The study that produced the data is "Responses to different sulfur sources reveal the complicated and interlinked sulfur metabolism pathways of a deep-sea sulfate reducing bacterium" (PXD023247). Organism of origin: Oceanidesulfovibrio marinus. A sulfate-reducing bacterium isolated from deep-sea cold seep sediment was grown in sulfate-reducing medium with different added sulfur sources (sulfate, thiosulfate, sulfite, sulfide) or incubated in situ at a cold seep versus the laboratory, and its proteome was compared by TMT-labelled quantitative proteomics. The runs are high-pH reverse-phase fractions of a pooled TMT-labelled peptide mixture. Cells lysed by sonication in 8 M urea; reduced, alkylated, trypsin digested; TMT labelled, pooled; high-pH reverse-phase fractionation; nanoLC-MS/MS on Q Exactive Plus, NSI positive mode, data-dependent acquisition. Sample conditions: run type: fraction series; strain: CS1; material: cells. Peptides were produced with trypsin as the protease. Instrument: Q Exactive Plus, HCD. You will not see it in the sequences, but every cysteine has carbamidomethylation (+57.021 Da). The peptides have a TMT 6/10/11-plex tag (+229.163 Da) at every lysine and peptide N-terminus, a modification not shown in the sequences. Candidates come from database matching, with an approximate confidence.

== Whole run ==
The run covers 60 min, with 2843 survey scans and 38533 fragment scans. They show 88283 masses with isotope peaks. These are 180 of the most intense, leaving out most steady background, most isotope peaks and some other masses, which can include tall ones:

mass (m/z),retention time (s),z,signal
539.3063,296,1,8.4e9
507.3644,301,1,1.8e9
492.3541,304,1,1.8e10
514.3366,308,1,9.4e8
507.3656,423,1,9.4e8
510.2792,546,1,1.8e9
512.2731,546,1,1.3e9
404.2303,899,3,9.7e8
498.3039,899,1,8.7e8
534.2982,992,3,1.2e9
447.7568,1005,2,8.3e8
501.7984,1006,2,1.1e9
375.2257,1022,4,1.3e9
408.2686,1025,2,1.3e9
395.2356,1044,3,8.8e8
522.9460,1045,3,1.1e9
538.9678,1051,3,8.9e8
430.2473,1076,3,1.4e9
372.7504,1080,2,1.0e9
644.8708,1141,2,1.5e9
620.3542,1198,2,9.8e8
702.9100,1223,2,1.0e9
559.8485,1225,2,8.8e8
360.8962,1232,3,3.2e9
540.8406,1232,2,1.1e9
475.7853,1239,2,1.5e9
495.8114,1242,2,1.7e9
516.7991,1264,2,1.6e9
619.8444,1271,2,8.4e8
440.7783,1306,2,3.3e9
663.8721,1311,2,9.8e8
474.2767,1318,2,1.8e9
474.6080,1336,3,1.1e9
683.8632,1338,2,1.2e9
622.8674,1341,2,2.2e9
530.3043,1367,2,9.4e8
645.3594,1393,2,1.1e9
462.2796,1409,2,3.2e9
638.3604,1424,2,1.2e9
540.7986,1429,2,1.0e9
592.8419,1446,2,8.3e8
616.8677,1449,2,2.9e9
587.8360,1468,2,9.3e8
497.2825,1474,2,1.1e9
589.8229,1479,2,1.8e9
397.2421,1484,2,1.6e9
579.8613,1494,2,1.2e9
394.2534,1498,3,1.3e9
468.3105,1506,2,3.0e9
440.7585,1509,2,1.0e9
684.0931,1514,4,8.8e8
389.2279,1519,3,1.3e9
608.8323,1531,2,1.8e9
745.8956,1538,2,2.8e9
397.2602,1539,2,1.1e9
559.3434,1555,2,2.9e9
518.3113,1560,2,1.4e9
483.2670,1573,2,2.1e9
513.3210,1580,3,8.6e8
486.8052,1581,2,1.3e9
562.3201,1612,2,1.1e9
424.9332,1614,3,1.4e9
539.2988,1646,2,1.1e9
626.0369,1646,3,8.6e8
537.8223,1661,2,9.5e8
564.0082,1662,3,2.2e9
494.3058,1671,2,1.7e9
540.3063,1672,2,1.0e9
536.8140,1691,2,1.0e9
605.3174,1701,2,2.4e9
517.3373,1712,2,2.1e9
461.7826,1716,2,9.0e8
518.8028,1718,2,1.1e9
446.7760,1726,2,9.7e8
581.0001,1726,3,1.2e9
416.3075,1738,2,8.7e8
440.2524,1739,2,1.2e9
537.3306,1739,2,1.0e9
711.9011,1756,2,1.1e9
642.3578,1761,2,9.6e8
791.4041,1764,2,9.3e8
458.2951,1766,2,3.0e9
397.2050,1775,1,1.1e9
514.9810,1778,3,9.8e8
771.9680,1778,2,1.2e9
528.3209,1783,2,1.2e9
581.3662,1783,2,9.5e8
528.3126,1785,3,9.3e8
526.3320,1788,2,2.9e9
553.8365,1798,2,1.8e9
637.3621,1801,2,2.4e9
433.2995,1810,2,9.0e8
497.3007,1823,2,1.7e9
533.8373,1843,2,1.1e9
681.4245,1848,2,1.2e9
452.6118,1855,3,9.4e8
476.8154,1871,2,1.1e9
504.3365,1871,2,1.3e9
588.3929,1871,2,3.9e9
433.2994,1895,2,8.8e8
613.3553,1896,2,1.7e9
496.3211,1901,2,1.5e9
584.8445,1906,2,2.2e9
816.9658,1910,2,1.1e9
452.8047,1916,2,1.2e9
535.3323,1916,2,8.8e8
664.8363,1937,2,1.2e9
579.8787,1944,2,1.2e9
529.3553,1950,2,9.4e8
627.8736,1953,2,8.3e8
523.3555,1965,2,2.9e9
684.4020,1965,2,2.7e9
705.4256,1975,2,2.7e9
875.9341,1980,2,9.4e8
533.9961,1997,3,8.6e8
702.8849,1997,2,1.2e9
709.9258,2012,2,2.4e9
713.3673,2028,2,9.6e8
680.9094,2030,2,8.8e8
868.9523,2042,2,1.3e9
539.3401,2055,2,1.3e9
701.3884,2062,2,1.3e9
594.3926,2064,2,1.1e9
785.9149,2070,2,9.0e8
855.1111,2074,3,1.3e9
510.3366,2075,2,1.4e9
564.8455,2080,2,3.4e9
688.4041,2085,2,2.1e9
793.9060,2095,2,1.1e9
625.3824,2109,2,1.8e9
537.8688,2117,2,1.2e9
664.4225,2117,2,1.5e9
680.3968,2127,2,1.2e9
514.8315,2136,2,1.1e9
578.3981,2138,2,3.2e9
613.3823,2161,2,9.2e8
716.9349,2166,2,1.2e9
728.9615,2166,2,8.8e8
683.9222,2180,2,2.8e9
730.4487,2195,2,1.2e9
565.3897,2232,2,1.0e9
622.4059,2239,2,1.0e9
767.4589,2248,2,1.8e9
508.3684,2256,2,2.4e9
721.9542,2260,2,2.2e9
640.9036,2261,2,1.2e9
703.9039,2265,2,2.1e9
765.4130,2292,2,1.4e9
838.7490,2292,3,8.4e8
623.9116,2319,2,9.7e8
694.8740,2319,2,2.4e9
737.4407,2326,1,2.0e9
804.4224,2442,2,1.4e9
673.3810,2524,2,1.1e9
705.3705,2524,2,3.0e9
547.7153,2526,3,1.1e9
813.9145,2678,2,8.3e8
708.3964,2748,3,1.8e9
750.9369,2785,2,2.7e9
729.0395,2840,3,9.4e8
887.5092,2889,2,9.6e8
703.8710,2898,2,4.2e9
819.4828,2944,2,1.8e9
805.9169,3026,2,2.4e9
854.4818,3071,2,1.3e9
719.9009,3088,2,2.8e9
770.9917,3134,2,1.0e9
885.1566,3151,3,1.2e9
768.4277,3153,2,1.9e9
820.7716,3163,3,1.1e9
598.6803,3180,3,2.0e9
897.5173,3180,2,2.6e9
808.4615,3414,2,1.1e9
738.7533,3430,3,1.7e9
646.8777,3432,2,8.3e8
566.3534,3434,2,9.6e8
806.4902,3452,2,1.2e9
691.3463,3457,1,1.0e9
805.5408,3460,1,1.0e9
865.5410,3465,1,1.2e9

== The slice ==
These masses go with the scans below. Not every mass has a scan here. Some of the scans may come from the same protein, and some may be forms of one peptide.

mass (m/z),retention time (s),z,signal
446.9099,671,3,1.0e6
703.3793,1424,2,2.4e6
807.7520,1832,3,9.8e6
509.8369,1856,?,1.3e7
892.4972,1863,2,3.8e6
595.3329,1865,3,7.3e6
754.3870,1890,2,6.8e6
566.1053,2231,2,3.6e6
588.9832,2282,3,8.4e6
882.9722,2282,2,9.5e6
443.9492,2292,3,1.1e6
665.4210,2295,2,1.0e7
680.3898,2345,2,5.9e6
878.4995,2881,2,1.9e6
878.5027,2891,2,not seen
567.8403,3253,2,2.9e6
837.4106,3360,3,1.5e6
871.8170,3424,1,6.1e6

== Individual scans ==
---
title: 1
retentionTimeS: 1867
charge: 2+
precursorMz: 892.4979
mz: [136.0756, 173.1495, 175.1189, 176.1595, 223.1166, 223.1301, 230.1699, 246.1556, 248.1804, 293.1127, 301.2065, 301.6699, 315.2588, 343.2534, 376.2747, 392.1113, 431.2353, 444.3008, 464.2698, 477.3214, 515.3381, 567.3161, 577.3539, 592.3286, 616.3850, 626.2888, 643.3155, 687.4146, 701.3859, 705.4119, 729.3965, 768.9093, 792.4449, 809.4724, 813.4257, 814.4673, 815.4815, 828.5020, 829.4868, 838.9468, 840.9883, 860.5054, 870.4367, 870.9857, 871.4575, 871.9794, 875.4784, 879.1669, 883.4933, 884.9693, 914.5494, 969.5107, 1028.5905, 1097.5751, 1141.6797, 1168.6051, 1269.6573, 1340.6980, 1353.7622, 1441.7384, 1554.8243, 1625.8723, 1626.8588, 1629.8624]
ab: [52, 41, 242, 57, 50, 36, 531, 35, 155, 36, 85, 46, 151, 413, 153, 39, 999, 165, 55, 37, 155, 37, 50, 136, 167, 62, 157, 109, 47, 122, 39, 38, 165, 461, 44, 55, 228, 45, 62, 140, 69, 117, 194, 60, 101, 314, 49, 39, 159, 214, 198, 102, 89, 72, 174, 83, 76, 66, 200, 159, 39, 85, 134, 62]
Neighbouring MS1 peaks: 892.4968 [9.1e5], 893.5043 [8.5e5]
Annotated peaks:
175.1189: y1
246.1556: y2
431.2353: y4
643.3155: y6
813.4257: y8
870.4367: y9
969.5107: y10
1097.5751: y11
1168.6051: y12
1269.6573: y13
1340.6980: y14
1441.7384: y15
343.2534: b1
444.3008: b2
515.3381: b3
616.3850: b4
815.4815: b6
914.5494: b7
1028.5905: b9
1141.6797: b10
1353.7622: b12
626.2888: y6-17
315.2588: a1
883.4933: precursor-18(2+)
230.1699: intact tag
Candidates, best first: {"LTATAQVGGLPDGQAR": "high"}

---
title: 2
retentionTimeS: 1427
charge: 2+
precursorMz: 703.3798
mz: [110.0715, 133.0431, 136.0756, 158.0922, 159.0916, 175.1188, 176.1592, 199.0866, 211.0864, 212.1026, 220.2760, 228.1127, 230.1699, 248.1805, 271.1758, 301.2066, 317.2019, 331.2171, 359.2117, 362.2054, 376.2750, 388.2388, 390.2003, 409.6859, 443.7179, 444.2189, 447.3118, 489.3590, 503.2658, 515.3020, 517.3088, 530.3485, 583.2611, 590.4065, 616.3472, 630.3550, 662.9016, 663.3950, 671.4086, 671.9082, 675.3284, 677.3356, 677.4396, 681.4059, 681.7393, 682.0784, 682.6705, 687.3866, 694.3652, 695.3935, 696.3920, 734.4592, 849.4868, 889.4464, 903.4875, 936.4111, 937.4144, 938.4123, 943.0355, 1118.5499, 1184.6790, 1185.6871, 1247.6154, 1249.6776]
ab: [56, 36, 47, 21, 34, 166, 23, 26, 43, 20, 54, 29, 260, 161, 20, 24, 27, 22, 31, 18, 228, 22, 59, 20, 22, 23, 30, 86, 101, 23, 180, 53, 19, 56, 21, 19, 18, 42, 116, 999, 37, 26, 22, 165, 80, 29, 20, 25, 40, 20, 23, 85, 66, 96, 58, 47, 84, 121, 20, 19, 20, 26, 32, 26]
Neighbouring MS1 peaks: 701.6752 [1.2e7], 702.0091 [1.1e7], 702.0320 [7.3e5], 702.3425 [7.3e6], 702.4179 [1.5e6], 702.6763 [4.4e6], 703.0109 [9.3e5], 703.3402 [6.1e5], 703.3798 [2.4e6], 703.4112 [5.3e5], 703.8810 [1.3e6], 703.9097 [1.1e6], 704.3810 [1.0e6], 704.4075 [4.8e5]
Annotated peaks:
175.1188: y1
517.3088: y5
903.4875: y9
317.2019: b1
388.2388: b2
503.2658: b3
616.3472: b4
687.3866: b5
889.4464: b7
1118.5499: b10
158.0922: y1-17
271.1758: y2-17
694.3652: precursor-18(2+)
230.1699: intact tag
Candidates, best first: {"SADLASDTGALR": "high"}

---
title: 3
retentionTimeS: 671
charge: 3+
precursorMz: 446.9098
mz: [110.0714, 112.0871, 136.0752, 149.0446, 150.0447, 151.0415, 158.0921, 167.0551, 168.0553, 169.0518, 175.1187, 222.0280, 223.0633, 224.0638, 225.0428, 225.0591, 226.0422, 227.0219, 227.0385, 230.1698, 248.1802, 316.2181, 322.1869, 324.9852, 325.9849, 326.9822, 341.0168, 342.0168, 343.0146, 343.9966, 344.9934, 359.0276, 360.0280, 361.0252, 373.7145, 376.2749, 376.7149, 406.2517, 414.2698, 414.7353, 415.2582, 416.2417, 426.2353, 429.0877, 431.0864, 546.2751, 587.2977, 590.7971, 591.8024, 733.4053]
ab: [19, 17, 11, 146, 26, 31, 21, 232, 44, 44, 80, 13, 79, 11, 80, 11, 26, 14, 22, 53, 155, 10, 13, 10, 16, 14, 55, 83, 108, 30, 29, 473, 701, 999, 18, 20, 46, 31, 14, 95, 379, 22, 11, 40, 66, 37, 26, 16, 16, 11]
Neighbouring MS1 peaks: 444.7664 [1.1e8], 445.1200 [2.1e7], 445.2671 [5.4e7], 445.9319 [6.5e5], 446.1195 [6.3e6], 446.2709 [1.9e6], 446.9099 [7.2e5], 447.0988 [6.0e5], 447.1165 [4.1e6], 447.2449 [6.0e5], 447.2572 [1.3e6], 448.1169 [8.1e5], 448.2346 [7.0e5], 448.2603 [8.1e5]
Annotated peaks: -
Candidates, best first: no peptide assigned

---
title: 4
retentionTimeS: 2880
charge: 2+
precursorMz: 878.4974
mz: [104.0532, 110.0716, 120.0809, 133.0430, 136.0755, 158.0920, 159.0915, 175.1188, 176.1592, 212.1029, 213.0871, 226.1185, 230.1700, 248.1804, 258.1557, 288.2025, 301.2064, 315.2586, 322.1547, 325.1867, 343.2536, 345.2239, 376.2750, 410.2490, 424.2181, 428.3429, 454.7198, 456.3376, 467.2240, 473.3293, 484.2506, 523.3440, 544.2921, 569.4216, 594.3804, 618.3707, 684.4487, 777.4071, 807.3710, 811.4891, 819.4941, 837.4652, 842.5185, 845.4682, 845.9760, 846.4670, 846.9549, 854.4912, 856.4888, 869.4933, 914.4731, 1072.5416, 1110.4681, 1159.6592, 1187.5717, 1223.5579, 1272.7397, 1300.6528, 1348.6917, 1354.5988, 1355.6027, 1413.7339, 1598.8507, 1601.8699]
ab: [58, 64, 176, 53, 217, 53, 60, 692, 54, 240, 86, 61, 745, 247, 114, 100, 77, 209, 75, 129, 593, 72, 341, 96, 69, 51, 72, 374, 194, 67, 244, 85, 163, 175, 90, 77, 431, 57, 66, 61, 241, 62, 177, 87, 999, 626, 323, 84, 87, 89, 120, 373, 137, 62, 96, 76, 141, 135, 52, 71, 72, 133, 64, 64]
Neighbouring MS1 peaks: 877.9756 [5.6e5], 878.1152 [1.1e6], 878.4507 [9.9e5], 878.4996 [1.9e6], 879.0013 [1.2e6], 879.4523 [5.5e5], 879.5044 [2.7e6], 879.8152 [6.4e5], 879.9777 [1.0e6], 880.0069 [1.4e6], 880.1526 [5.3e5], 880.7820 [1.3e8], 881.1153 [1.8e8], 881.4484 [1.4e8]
Annotated peaks:
175.1188: y1
484.2506: y4
914.4731: y8
1072.5416: y10
1187.5717: y11
1300.6528: y12
1413.7339: y13
343.2536: b1
456.3376: b2
569.4216: b3
684.4487: b4
842.5185: b6
1159.6592: b9
1272.7397: b10
158.0920: y1-17
467.2240: y4-17
315.2586: a1
428.3429: a2
869.4933: precursor-18(2+)
213.0871: internal PD
136.0755: immonium Y
230.1700: intact tag
Candidates, best first: {"LILDGTPYGLPPDR": "high"}

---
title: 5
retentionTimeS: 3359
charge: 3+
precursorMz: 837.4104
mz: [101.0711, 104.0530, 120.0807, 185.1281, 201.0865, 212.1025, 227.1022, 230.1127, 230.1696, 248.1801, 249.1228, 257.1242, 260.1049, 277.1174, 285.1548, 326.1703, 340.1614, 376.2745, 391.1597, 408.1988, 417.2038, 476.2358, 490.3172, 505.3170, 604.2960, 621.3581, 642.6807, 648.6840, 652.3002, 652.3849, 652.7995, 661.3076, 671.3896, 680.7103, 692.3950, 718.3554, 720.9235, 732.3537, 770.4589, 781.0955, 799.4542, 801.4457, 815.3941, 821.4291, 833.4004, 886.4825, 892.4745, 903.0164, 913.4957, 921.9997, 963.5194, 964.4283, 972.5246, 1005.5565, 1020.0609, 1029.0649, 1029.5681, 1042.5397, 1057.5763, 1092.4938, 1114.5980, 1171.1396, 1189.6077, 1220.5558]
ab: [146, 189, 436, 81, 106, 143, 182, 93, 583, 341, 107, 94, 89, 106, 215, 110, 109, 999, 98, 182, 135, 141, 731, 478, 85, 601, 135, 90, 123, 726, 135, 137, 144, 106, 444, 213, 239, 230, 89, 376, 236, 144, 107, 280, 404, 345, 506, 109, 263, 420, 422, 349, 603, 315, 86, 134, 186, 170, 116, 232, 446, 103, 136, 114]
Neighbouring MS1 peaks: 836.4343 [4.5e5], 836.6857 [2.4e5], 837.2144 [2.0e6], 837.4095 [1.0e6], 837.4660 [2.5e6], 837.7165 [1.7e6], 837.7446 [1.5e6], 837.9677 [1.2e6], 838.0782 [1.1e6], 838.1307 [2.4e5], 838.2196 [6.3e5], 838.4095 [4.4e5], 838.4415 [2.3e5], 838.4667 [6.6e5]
Annotated peaks:
376.2745: y1
505.3170: y2
652.3849: y3
799.4542: y4
913.4957: y5
1042.5397: y6
1189.6077: y7
476.2358: b2
604.2960: b3
732.3537: b4
833.4004: b5
1092.4938: b7
1220.5558: b8
815.3941: b5-18
391.1597: internal FEN
101.0711: immonium Q
104.0530: immonium M
120.0807: immonium F
230.1696: intact tag
Candidates, best first: {"MDQQTMQQTFENFFEK": "high"}

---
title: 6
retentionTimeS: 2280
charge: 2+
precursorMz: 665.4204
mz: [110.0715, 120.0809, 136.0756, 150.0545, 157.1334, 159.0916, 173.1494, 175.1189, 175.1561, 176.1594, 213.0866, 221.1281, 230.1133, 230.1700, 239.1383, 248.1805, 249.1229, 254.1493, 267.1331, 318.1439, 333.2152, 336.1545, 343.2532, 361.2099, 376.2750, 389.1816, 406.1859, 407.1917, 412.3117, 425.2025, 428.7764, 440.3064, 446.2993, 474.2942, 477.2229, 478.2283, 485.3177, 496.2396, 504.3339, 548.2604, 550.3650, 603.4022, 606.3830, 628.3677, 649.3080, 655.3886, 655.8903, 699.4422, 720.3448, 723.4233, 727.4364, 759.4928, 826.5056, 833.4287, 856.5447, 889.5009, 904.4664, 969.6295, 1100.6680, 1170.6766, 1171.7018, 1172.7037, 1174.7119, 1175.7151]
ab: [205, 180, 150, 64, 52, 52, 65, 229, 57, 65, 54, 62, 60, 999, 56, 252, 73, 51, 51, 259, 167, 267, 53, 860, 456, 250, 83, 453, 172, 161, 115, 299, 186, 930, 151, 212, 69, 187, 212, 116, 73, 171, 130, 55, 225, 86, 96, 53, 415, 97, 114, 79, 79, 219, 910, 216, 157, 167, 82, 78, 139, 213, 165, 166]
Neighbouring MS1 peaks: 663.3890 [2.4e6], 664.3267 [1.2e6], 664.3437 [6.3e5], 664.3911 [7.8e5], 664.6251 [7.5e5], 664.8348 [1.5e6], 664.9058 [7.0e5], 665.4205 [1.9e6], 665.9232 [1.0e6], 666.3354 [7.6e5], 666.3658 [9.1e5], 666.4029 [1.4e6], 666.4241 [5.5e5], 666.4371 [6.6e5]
Annotated peaks:
376.2750: y1
504.3339: y2
603.4022: y3
759.4928: y5
856.5447: y6
428.7764: y6(2+)
969.6295: y7
485.3177: y7(2+)
361.2099: b1
474.2942: b2
628.3677: b4
727.4364: b5
826.5056: b6
333.2152: a1
446.2993: a2
699.4422: a5
254.1493: internal PGV
230.1700: intact tag
Candidates, best first: {"MLPGVVQK": "high"}

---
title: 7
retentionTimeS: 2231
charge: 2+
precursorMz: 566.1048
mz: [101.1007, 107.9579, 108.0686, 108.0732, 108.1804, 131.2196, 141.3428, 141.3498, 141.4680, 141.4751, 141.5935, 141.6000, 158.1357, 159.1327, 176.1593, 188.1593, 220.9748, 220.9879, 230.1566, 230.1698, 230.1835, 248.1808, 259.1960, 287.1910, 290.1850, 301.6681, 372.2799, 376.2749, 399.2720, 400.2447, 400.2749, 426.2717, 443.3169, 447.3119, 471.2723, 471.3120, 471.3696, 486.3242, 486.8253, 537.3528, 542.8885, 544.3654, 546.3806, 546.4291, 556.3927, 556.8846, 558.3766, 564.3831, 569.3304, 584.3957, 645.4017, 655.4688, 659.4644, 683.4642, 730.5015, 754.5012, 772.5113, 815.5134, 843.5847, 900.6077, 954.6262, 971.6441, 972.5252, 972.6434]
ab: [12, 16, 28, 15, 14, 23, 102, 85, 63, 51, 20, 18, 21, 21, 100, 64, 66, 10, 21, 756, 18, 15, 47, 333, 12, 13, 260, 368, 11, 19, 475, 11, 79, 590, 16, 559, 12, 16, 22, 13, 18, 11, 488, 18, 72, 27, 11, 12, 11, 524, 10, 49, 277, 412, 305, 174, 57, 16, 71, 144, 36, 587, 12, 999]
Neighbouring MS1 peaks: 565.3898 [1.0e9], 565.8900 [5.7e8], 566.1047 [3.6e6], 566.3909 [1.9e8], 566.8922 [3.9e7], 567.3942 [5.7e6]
Annotated peaks: -
Candidates, best first: unassigned
A peptide near this m/z would explain some peaks: GLALVAK (2+, m/z 565.39): y1 376.2749, b2 400.2749, y2 447.3119, b3 471.3120, y3 546.3806, b4 584.3957, y4 659.4644, b5 683.4642, y5 730.5015, b6 754.5012, y6 843.5847

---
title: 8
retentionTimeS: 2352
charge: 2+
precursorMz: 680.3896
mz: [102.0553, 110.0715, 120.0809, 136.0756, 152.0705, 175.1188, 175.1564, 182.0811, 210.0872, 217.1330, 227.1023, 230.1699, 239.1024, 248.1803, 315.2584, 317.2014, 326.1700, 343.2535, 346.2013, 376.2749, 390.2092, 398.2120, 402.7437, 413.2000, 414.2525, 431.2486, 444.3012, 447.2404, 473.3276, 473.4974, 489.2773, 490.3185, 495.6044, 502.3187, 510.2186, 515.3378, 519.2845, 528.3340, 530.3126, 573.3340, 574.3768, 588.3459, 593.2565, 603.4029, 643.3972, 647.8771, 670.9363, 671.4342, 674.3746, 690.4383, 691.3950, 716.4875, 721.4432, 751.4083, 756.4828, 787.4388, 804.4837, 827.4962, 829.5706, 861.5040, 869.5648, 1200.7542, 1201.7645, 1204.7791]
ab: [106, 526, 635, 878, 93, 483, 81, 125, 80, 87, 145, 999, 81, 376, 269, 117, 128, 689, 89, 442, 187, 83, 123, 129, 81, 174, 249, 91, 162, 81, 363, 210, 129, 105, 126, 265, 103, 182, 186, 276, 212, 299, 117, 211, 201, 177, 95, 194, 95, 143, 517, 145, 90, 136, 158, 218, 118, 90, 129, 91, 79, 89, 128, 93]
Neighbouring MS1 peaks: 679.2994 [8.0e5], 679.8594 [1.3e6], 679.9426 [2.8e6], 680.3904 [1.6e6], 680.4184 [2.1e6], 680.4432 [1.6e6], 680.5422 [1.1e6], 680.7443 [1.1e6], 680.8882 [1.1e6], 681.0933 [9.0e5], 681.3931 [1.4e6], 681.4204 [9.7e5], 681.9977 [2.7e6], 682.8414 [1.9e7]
Annotated peaks:
175.1188: y1
573.3340: y5
343.2535: b1
787.4388: b5
315.2584: a1
102.0553: immonium E
230.1699: intact tag
Candidates, best first: {"LLESDIGIDR": "low"}
Apparently also in the isolation window: SNVLLLNK (2+, m/z 679.94): y1 376.2749, b2 431.2486, y2 490.3185, b3 530.3126, y3 603.4029, b4 643.3972, y4 716.4875, b5 756.4828, y5 829.5706, b6 869.5648

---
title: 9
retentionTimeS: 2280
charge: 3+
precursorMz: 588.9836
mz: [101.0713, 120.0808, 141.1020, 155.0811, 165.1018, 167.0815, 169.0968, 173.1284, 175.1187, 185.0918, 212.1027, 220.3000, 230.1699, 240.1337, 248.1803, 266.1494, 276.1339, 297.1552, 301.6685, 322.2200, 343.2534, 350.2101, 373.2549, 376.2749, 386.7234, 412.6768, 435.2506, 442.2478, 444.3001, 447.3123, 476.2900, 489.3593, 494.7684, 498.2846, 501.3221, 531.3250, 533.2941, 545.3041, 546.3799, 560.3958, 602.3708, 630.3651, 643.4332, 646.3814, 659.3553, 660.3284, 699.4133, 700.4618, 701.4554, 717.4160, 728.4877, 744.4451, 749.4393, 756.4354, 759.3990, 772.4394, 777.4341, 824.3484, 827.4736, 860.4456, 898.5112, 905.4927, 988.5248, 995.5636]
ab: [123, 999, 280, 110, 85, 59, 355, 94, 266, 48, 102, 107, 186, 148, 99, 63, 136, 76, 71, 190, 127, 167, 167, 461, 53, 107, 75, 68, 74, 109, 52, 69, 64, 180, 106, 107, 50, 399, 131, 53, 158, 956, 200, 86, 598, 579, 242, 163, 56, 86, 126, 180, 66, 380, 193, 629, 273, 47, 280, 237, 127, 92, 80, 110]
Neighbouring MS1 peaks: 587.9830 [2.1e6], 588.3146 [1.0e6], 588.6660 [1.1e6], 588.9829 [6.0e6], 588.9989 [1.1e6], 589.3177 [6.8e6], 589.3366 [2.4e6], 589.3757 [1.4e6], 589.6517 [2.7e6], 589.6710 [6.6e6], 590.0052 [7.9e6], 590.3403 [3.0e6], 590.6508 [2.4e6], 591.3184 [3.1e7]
Annotated peaks:
175.1187: y1
373.2549: y3
545.3041: y5
660.3284: y6
759.3990: y7
860.4456: y8
343.2534: b1
444.3001: b2
501.3221: b3
630.3651: b4
777.4341: b5
905.4927: b6
602.3708: a4
749.4393: a5
101.0713: immonium Q
120.0808: immonium F
230.1699: intact tag
Candidates, best first: {"LTGEFQTVDGDVVR": "high"}

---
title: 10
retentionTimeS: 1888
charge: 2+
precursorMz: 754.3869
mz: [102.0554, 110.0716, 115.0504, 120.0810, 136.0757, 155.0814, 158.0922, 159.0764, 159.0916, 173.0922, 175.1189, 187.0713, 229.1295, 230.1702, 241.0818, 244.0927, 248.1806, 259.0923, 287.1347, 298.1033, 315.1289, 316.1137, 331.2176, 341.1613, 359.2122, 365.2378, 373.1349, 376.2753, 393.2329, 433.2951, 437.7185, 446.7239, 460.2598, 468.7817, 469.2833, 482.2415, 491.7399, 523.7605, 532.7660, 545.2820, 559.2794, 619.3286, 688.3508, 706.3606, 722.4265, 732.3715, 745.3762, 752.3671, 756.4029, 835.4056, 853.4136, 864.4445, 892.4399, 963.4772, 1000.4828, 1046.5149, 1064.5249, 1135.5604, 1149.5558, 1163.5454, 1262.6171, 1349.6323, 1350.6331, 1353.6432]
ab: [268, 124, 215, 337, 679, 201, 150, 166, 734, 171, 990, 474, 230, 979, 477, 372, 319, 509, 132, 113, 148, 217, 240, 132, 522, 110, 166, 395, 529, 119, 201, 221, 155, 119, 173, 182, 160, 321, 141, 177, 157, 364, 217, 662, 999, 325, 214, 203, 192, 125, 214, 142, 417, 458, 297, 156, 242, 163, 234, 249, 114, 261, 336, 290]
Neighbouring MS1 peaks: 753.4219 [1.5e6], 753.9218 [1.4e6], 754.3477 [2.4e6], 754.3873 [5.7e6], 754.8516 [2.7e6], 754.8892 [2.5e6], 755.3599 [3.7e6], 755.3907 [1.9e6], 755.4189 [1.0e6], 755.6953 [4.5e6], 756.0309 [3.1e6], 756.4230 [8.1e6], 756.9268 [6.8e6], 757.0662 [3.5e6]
Annotated peaks:
175.1189: y1
756.4029: y6
1149.5558: y9
359.2122: b1
460.2598: b2
752.3671: b4
853.4136: b5
1000.4828: b6
1163.5454: b7
1262.6171: b8
158.0922: y1-17
229.1295: y2-17
835.4056: b5-18
331.2176: a1
745.3762: precursor-18(2+)
102.0554: immonium E
120.0810: immonium F
136.0757: immonium Y
230.1702: intact tag
Candidates, best first: {"ETYETFYVAR": "high"}

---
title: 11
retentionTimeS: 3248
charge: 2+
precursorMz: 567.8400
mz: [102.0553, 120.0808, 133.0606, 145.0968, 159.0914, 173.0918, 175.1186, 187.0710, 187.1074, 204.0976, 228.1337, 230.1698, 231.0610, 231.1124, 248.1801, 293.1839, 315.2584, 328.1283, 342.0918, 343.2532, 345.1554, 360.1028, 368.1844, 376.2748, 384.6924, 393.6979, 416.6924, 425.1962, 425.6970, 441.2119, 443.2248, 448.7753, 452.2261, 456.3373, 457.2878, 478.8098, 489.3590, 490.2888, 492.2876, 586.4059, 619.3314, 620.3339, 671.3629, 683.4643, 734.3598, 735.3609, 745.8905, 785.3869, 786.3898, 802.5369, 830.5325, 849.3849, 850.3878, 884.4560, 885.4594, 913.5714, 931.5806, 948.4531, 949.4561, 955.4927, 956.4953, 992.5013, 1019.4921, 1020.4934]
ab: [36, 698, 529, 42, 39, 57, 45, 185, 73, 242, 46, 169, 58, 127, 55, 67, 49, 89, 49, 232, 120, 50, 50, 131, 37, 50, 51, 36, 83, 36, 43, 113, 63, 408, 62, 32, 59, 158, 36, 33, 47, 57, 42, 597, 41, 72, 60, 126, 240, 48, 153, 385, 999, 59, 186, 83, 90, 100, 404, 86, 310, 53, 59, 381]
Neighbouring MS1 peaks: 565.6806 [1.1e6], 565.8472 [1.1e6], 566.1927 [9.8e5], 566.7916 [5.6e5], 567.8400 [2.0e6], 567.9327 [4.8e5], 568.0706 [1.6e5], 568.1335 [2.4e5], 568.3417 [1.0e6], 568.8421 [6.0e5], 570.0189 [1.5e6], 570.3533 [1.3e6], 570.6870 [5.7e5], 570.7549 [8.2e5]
Annotated peaks:
133.0606: y1
204.0976: y2
343.2532: b1
456.3373: b2
683.4643: b4
830.5325: b5
931.5806: b6
187.0710: y2-17
913.5714: b6-18
315.2584: a1
802.5369: a5
120.0808: immonium F
230.1698: intact tag
Candidates, best first: {"LLINFTAN": "high"}

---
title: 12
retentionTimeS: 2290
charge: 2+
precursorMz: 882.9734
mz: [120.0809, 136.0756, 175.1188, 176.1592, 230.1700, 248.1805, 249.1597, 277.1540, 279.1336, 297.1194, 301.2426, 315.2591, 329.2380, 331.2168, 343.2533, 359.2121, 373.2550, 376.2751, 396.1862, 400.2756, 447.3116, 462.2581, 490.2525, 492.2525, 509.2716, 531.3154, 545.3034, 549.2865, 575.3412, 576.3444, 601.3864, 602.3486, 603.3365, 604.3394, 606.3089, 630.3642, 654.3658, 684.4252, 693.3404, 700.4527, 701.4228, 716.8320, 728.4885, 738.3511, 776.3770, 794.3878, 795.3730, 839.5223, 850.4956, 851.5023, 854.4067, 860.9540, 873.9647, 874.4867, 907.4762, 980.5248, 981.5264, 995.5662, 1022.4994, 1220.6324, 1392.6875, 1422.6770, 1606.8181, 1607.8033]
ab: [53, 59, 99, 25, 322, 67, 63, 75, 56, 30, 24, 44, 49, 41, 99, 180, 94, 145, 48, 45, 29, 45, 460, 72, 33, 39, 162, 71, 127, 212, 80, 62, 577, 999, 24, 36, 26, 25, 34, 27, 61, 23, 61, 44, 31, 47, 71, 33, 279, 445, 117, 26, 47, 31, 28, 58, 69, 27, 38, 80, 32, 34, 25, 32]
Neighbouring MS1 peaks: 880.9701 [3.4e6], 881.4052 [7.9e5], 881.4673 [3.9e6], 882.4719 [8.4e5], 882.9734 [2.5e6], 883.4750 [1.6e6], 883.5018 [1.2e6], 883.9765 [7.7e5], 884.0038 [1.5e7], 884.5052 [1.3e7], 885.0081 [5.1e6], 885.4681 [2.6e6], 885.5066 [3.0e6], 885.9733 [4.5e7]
The same neutral mass as scan 9, at another charge and at about the same time. Recurring here: scan 9's b1, b4, y1, y3 and y5.
Annotated peaks:
175.1188: y1
373.2550: y3
545.3034: y5
1422.6770: y13
343.2533: b1
630.3642: b4
1220.6324: b9
1392.6875: b11
315.2591: a1
873.9647: precursor-18(2+)
120.0809: immonium F
230.1700: intact tag
Candidates, best first: {"LTGEFQTVDGDVVR": "fairly high"}

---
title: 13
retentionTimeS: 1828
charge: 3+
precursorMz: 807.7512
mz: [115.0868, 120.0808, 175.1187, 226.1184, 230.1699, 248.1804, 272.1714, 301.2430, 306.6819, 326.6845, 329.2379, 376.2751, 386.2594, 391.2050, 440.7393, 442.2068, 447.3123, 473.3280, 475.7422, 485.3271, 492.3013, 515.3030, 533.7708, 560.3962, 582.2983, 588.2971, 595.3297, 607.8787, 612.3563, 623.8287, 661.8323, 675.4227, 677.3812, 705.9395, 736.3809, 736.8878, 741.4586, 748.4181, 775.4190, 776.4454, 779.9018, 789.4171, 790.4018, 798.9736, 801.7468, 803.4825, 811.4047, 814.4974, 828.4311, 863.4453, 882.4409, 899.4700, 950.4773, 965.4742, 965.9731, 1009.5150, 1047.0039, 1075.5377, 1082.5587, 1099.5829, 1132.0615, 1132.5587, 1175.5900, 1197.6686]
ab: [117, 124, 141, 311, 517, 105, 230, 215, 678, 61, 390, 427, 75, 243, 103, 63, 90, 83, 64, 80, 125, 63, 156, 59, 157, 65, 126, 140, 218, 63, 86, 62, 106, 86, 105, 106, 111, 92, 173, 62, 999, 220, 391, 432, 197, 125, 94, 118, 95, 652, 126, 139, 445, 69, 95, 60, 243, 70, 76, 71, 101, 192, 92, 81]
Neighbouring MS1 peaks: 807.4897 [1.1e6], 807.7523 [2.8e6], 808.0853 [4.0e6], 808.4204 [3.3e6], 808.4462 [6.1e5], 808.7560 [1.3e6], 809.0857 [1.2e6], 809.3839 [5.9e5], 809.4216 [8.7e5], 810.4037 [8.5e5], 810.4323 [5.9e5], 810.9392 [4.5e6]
Annotated peaks:
175.1187: y1
272.1714: y2
515.3030: y4
612.3563: y5
306.6819: y5(2+)
828.4311: y7
899.4700: y8
1099.5829: y10
623.8287: y11(2+)
736.3809: y13(2+)
779.9018: y14(2+)
965.4742: y18(2+)
1047.0039: y19(2+)
329.2379: b1
492.3013: b2
677.3812: b4
748.4181: b5
863.4453: b6
950.4773: b7
1175.5900: b9
1075.5377: b18(2+)
595.3297: y5-17
811.4047: y7-17
882.4409: y8-17
1082.5587: y10-17
301.2430: a1
801.7468: precursor-18(3+)
226.1184: internal PQ
120.0808: immonium F
230.1699: intact tag
736.8878: y13(2+) 13C
965.9731: y18(2+) 13C
Candidates, best first: {"VYGQADSPQFSLASEPSRPR": "high"}

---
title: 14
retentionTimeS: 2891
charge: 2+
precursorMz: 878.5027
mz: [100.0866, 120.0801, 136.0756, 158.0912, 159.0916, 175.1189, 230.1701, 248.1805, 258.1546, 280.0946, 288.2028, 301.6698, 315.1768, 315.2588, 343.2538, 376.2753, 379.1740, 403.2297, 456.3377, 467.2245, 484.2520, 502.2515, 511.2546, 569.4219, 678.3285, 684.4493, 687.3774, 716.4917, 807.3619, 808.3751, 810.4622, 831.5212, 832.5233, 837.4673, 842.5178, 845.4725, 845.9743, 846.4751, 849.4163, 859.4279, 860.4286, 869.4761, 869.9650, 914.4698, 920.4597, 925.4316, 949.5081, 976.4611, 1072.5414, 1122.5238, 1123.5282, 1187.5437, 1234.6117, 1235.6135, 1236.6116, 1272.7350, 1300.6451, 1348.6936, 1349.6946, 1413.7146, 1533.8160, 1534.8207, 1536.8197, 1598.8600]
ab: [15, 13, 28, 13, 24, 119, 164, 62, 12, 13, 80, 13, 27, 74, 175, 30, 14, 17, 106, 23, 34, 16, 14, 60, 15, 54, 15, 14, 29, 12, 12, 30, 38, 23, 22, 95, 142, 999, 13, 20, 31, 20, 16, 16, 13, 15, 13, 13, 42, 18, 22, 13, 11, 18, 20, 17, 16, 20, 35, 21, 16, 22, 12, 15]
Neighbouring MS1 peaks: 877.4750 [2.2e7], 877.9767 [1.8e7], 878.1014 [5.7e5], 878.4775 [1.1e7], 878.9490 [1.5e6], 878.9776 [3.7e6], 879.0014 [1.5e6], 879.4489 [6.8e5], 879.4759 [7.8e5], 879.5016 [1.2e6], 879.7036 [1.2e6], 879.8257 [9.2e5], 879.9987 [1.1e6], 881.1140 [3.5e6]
The same precursor as scan 4 and at about the same time. Recurring here: scan 4's b4, b6, b10, y1, y4, y8, y10 and y12.
Annotated peaks:
175.1189: y1
484.2520: y4
914.4698: y8
1072.5414: y10
1300.6451: y12
343.2538: b1
456.3377: b2
569.4219: b3
684.4493: b4
842.5178: b6
1272.7350: b10
158.0912: y1-17
467.2245: y4-17
315.2588: a1
136.0756: immonium Y
230.1701: intact tag
Candidates, best first: {"LILDGTPYGLPPDR": "fairly high"}

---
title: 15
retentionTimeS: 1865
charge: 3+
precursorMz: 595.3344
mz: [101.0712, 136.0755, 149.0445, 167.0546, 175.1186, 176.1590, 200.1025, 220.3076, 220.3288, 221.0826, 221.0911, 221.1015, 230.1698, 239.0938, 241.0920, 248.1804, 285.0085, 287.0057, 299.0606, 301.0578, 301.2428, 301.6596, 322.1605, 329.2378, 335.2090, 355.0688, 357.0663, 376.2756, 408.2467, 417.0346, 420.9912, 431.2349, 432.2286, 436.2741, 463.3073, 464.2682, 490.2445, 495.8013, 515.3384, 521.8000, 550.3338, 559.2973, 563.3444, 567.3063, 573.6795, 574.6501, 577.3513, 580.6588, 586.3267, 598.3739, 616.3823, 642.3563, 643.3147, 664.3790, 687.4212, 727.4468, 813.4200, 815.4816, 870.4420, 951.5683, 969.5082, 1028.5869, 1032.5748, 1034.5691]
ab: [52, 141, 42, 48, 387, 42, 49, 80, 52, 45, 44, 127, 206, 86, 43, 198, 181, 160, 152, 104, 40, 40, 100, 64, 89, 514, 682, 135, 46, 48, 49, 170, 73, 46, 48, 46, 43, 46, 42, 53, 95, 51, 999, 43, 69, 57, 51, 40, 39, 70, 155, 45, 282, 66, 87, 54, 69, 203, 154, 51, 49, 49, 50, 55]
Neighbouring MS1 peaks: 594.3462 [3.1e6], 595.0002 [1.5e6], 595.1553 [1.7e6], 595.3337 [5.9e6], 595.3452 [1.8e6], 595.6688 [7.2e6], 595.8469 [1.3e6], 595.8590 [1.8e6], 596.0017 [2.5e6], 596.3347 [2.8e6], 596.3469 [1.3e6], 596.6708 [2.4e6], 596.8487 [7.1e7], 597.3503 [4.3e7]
Same neutral mass as scan 1, in a different charge state and at about the same time. Recurring here: that scan's b6, b9, y1, y4, y6, y8, y9 and y10.
Annotated peaks:
175.1186: y1
431.2349: y4
643.3147: y6
322.1605: y6(2+)
813.4200: y8
870.4420: y9
969.5082: y10
515.3384: b3
616.3823: b4
687.4212: b5
815.4816: b6
1028.5869: b9
598.3739: b4-18
101.0712: immonium Q
230.1698: intact tag
Candidates, best first: {"LTATAQVGGLPDGQAR": "high"}

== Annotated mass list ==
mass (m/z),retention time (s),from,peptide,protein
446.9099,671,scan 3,not assigned,-
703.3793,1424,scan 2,SADLASDTGALR,Translocation and assembly module TamB C-terminal domain-containing protein (A0ABX6NHN5)
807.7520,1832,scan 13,VYGQADSPQFSLASEPSRPR,Translocation and assembly module TamB C-terminal domain-containing protein (A0ABX6NHN5)
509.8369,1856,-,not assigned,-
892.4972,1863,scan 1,LTATAQVGGLPDGQAR,Translocation and assembly module TamB C-terminal domain-containing protein (A0ABX6NHN5)
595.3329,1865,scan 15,LTATAQVGGLPDGQAR,Translocation and assembly module TamB C-terminal domain-containing protein (A0ABX6NHN5)
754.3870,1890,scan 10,ETYETFYVAR,EAL domain-containing protein (A0ABX6NI41)
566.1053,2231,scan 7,not assigned,-
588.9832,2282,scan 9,LTGEFQTVDGDVVR,Translocation and assembly module TamB C-terminal domain-containing protein (A0ABX6NHN5)
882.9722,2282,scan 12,LTGEFQTVDGDVVR,Translocation and assembly module TamB C-terminal domain-containing protein (A0ABX6NHN5)
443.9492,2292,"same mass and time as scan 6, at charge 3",MLPGVVQK,EAL domain-containing protein (A0ABX6NI41)
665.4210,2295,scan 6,MLPGVVQK,EAL domain-containing protein (A0ABX6NI41)
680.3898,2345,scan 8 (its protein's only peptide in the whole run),LLESDIGIDR (only a guess),"Lrp/AsnC family transcriptional regulator (A0ABX6NH70), if the peptide is right (rests on one peptide)"
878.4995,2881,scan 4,LILDGTPYGLPPDR,EAL domain-containing protein (A0ABX6NI41)
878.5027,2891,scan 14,LILDGTPYGLPPDR,EAL domain-containing protein (A0ABX6NI41)
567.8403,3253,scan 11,LLINFTAN,EAL domain-containing protein (A0ABX6NI41)
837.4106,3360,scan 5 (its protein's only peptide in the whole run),MDQQTMQQTFENFFEK,Uncharacterized protein (A0A6P1ZEN1) (rests on one peptide)
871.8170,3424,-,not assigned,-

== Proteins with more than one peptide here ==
- Scans 1, 2, 9, 12, 13 and 15: 4 peptides of Translocation and assembly module TamB C-terminal domain-containing protein (E8L03_14915, A0ABX6NHN5). These scans cover residues 396-407, 484-497, 1051-1066 and 1392-1411 of its 1534 residues.
- Scans 4, 6, 10, 11 and 14: 4 peptides of EAL domain-containing protein (E8L03_15820, A0ABX6NI41). These scans cover residues 4-13, 69-90 and 151-158 of its 407 residues.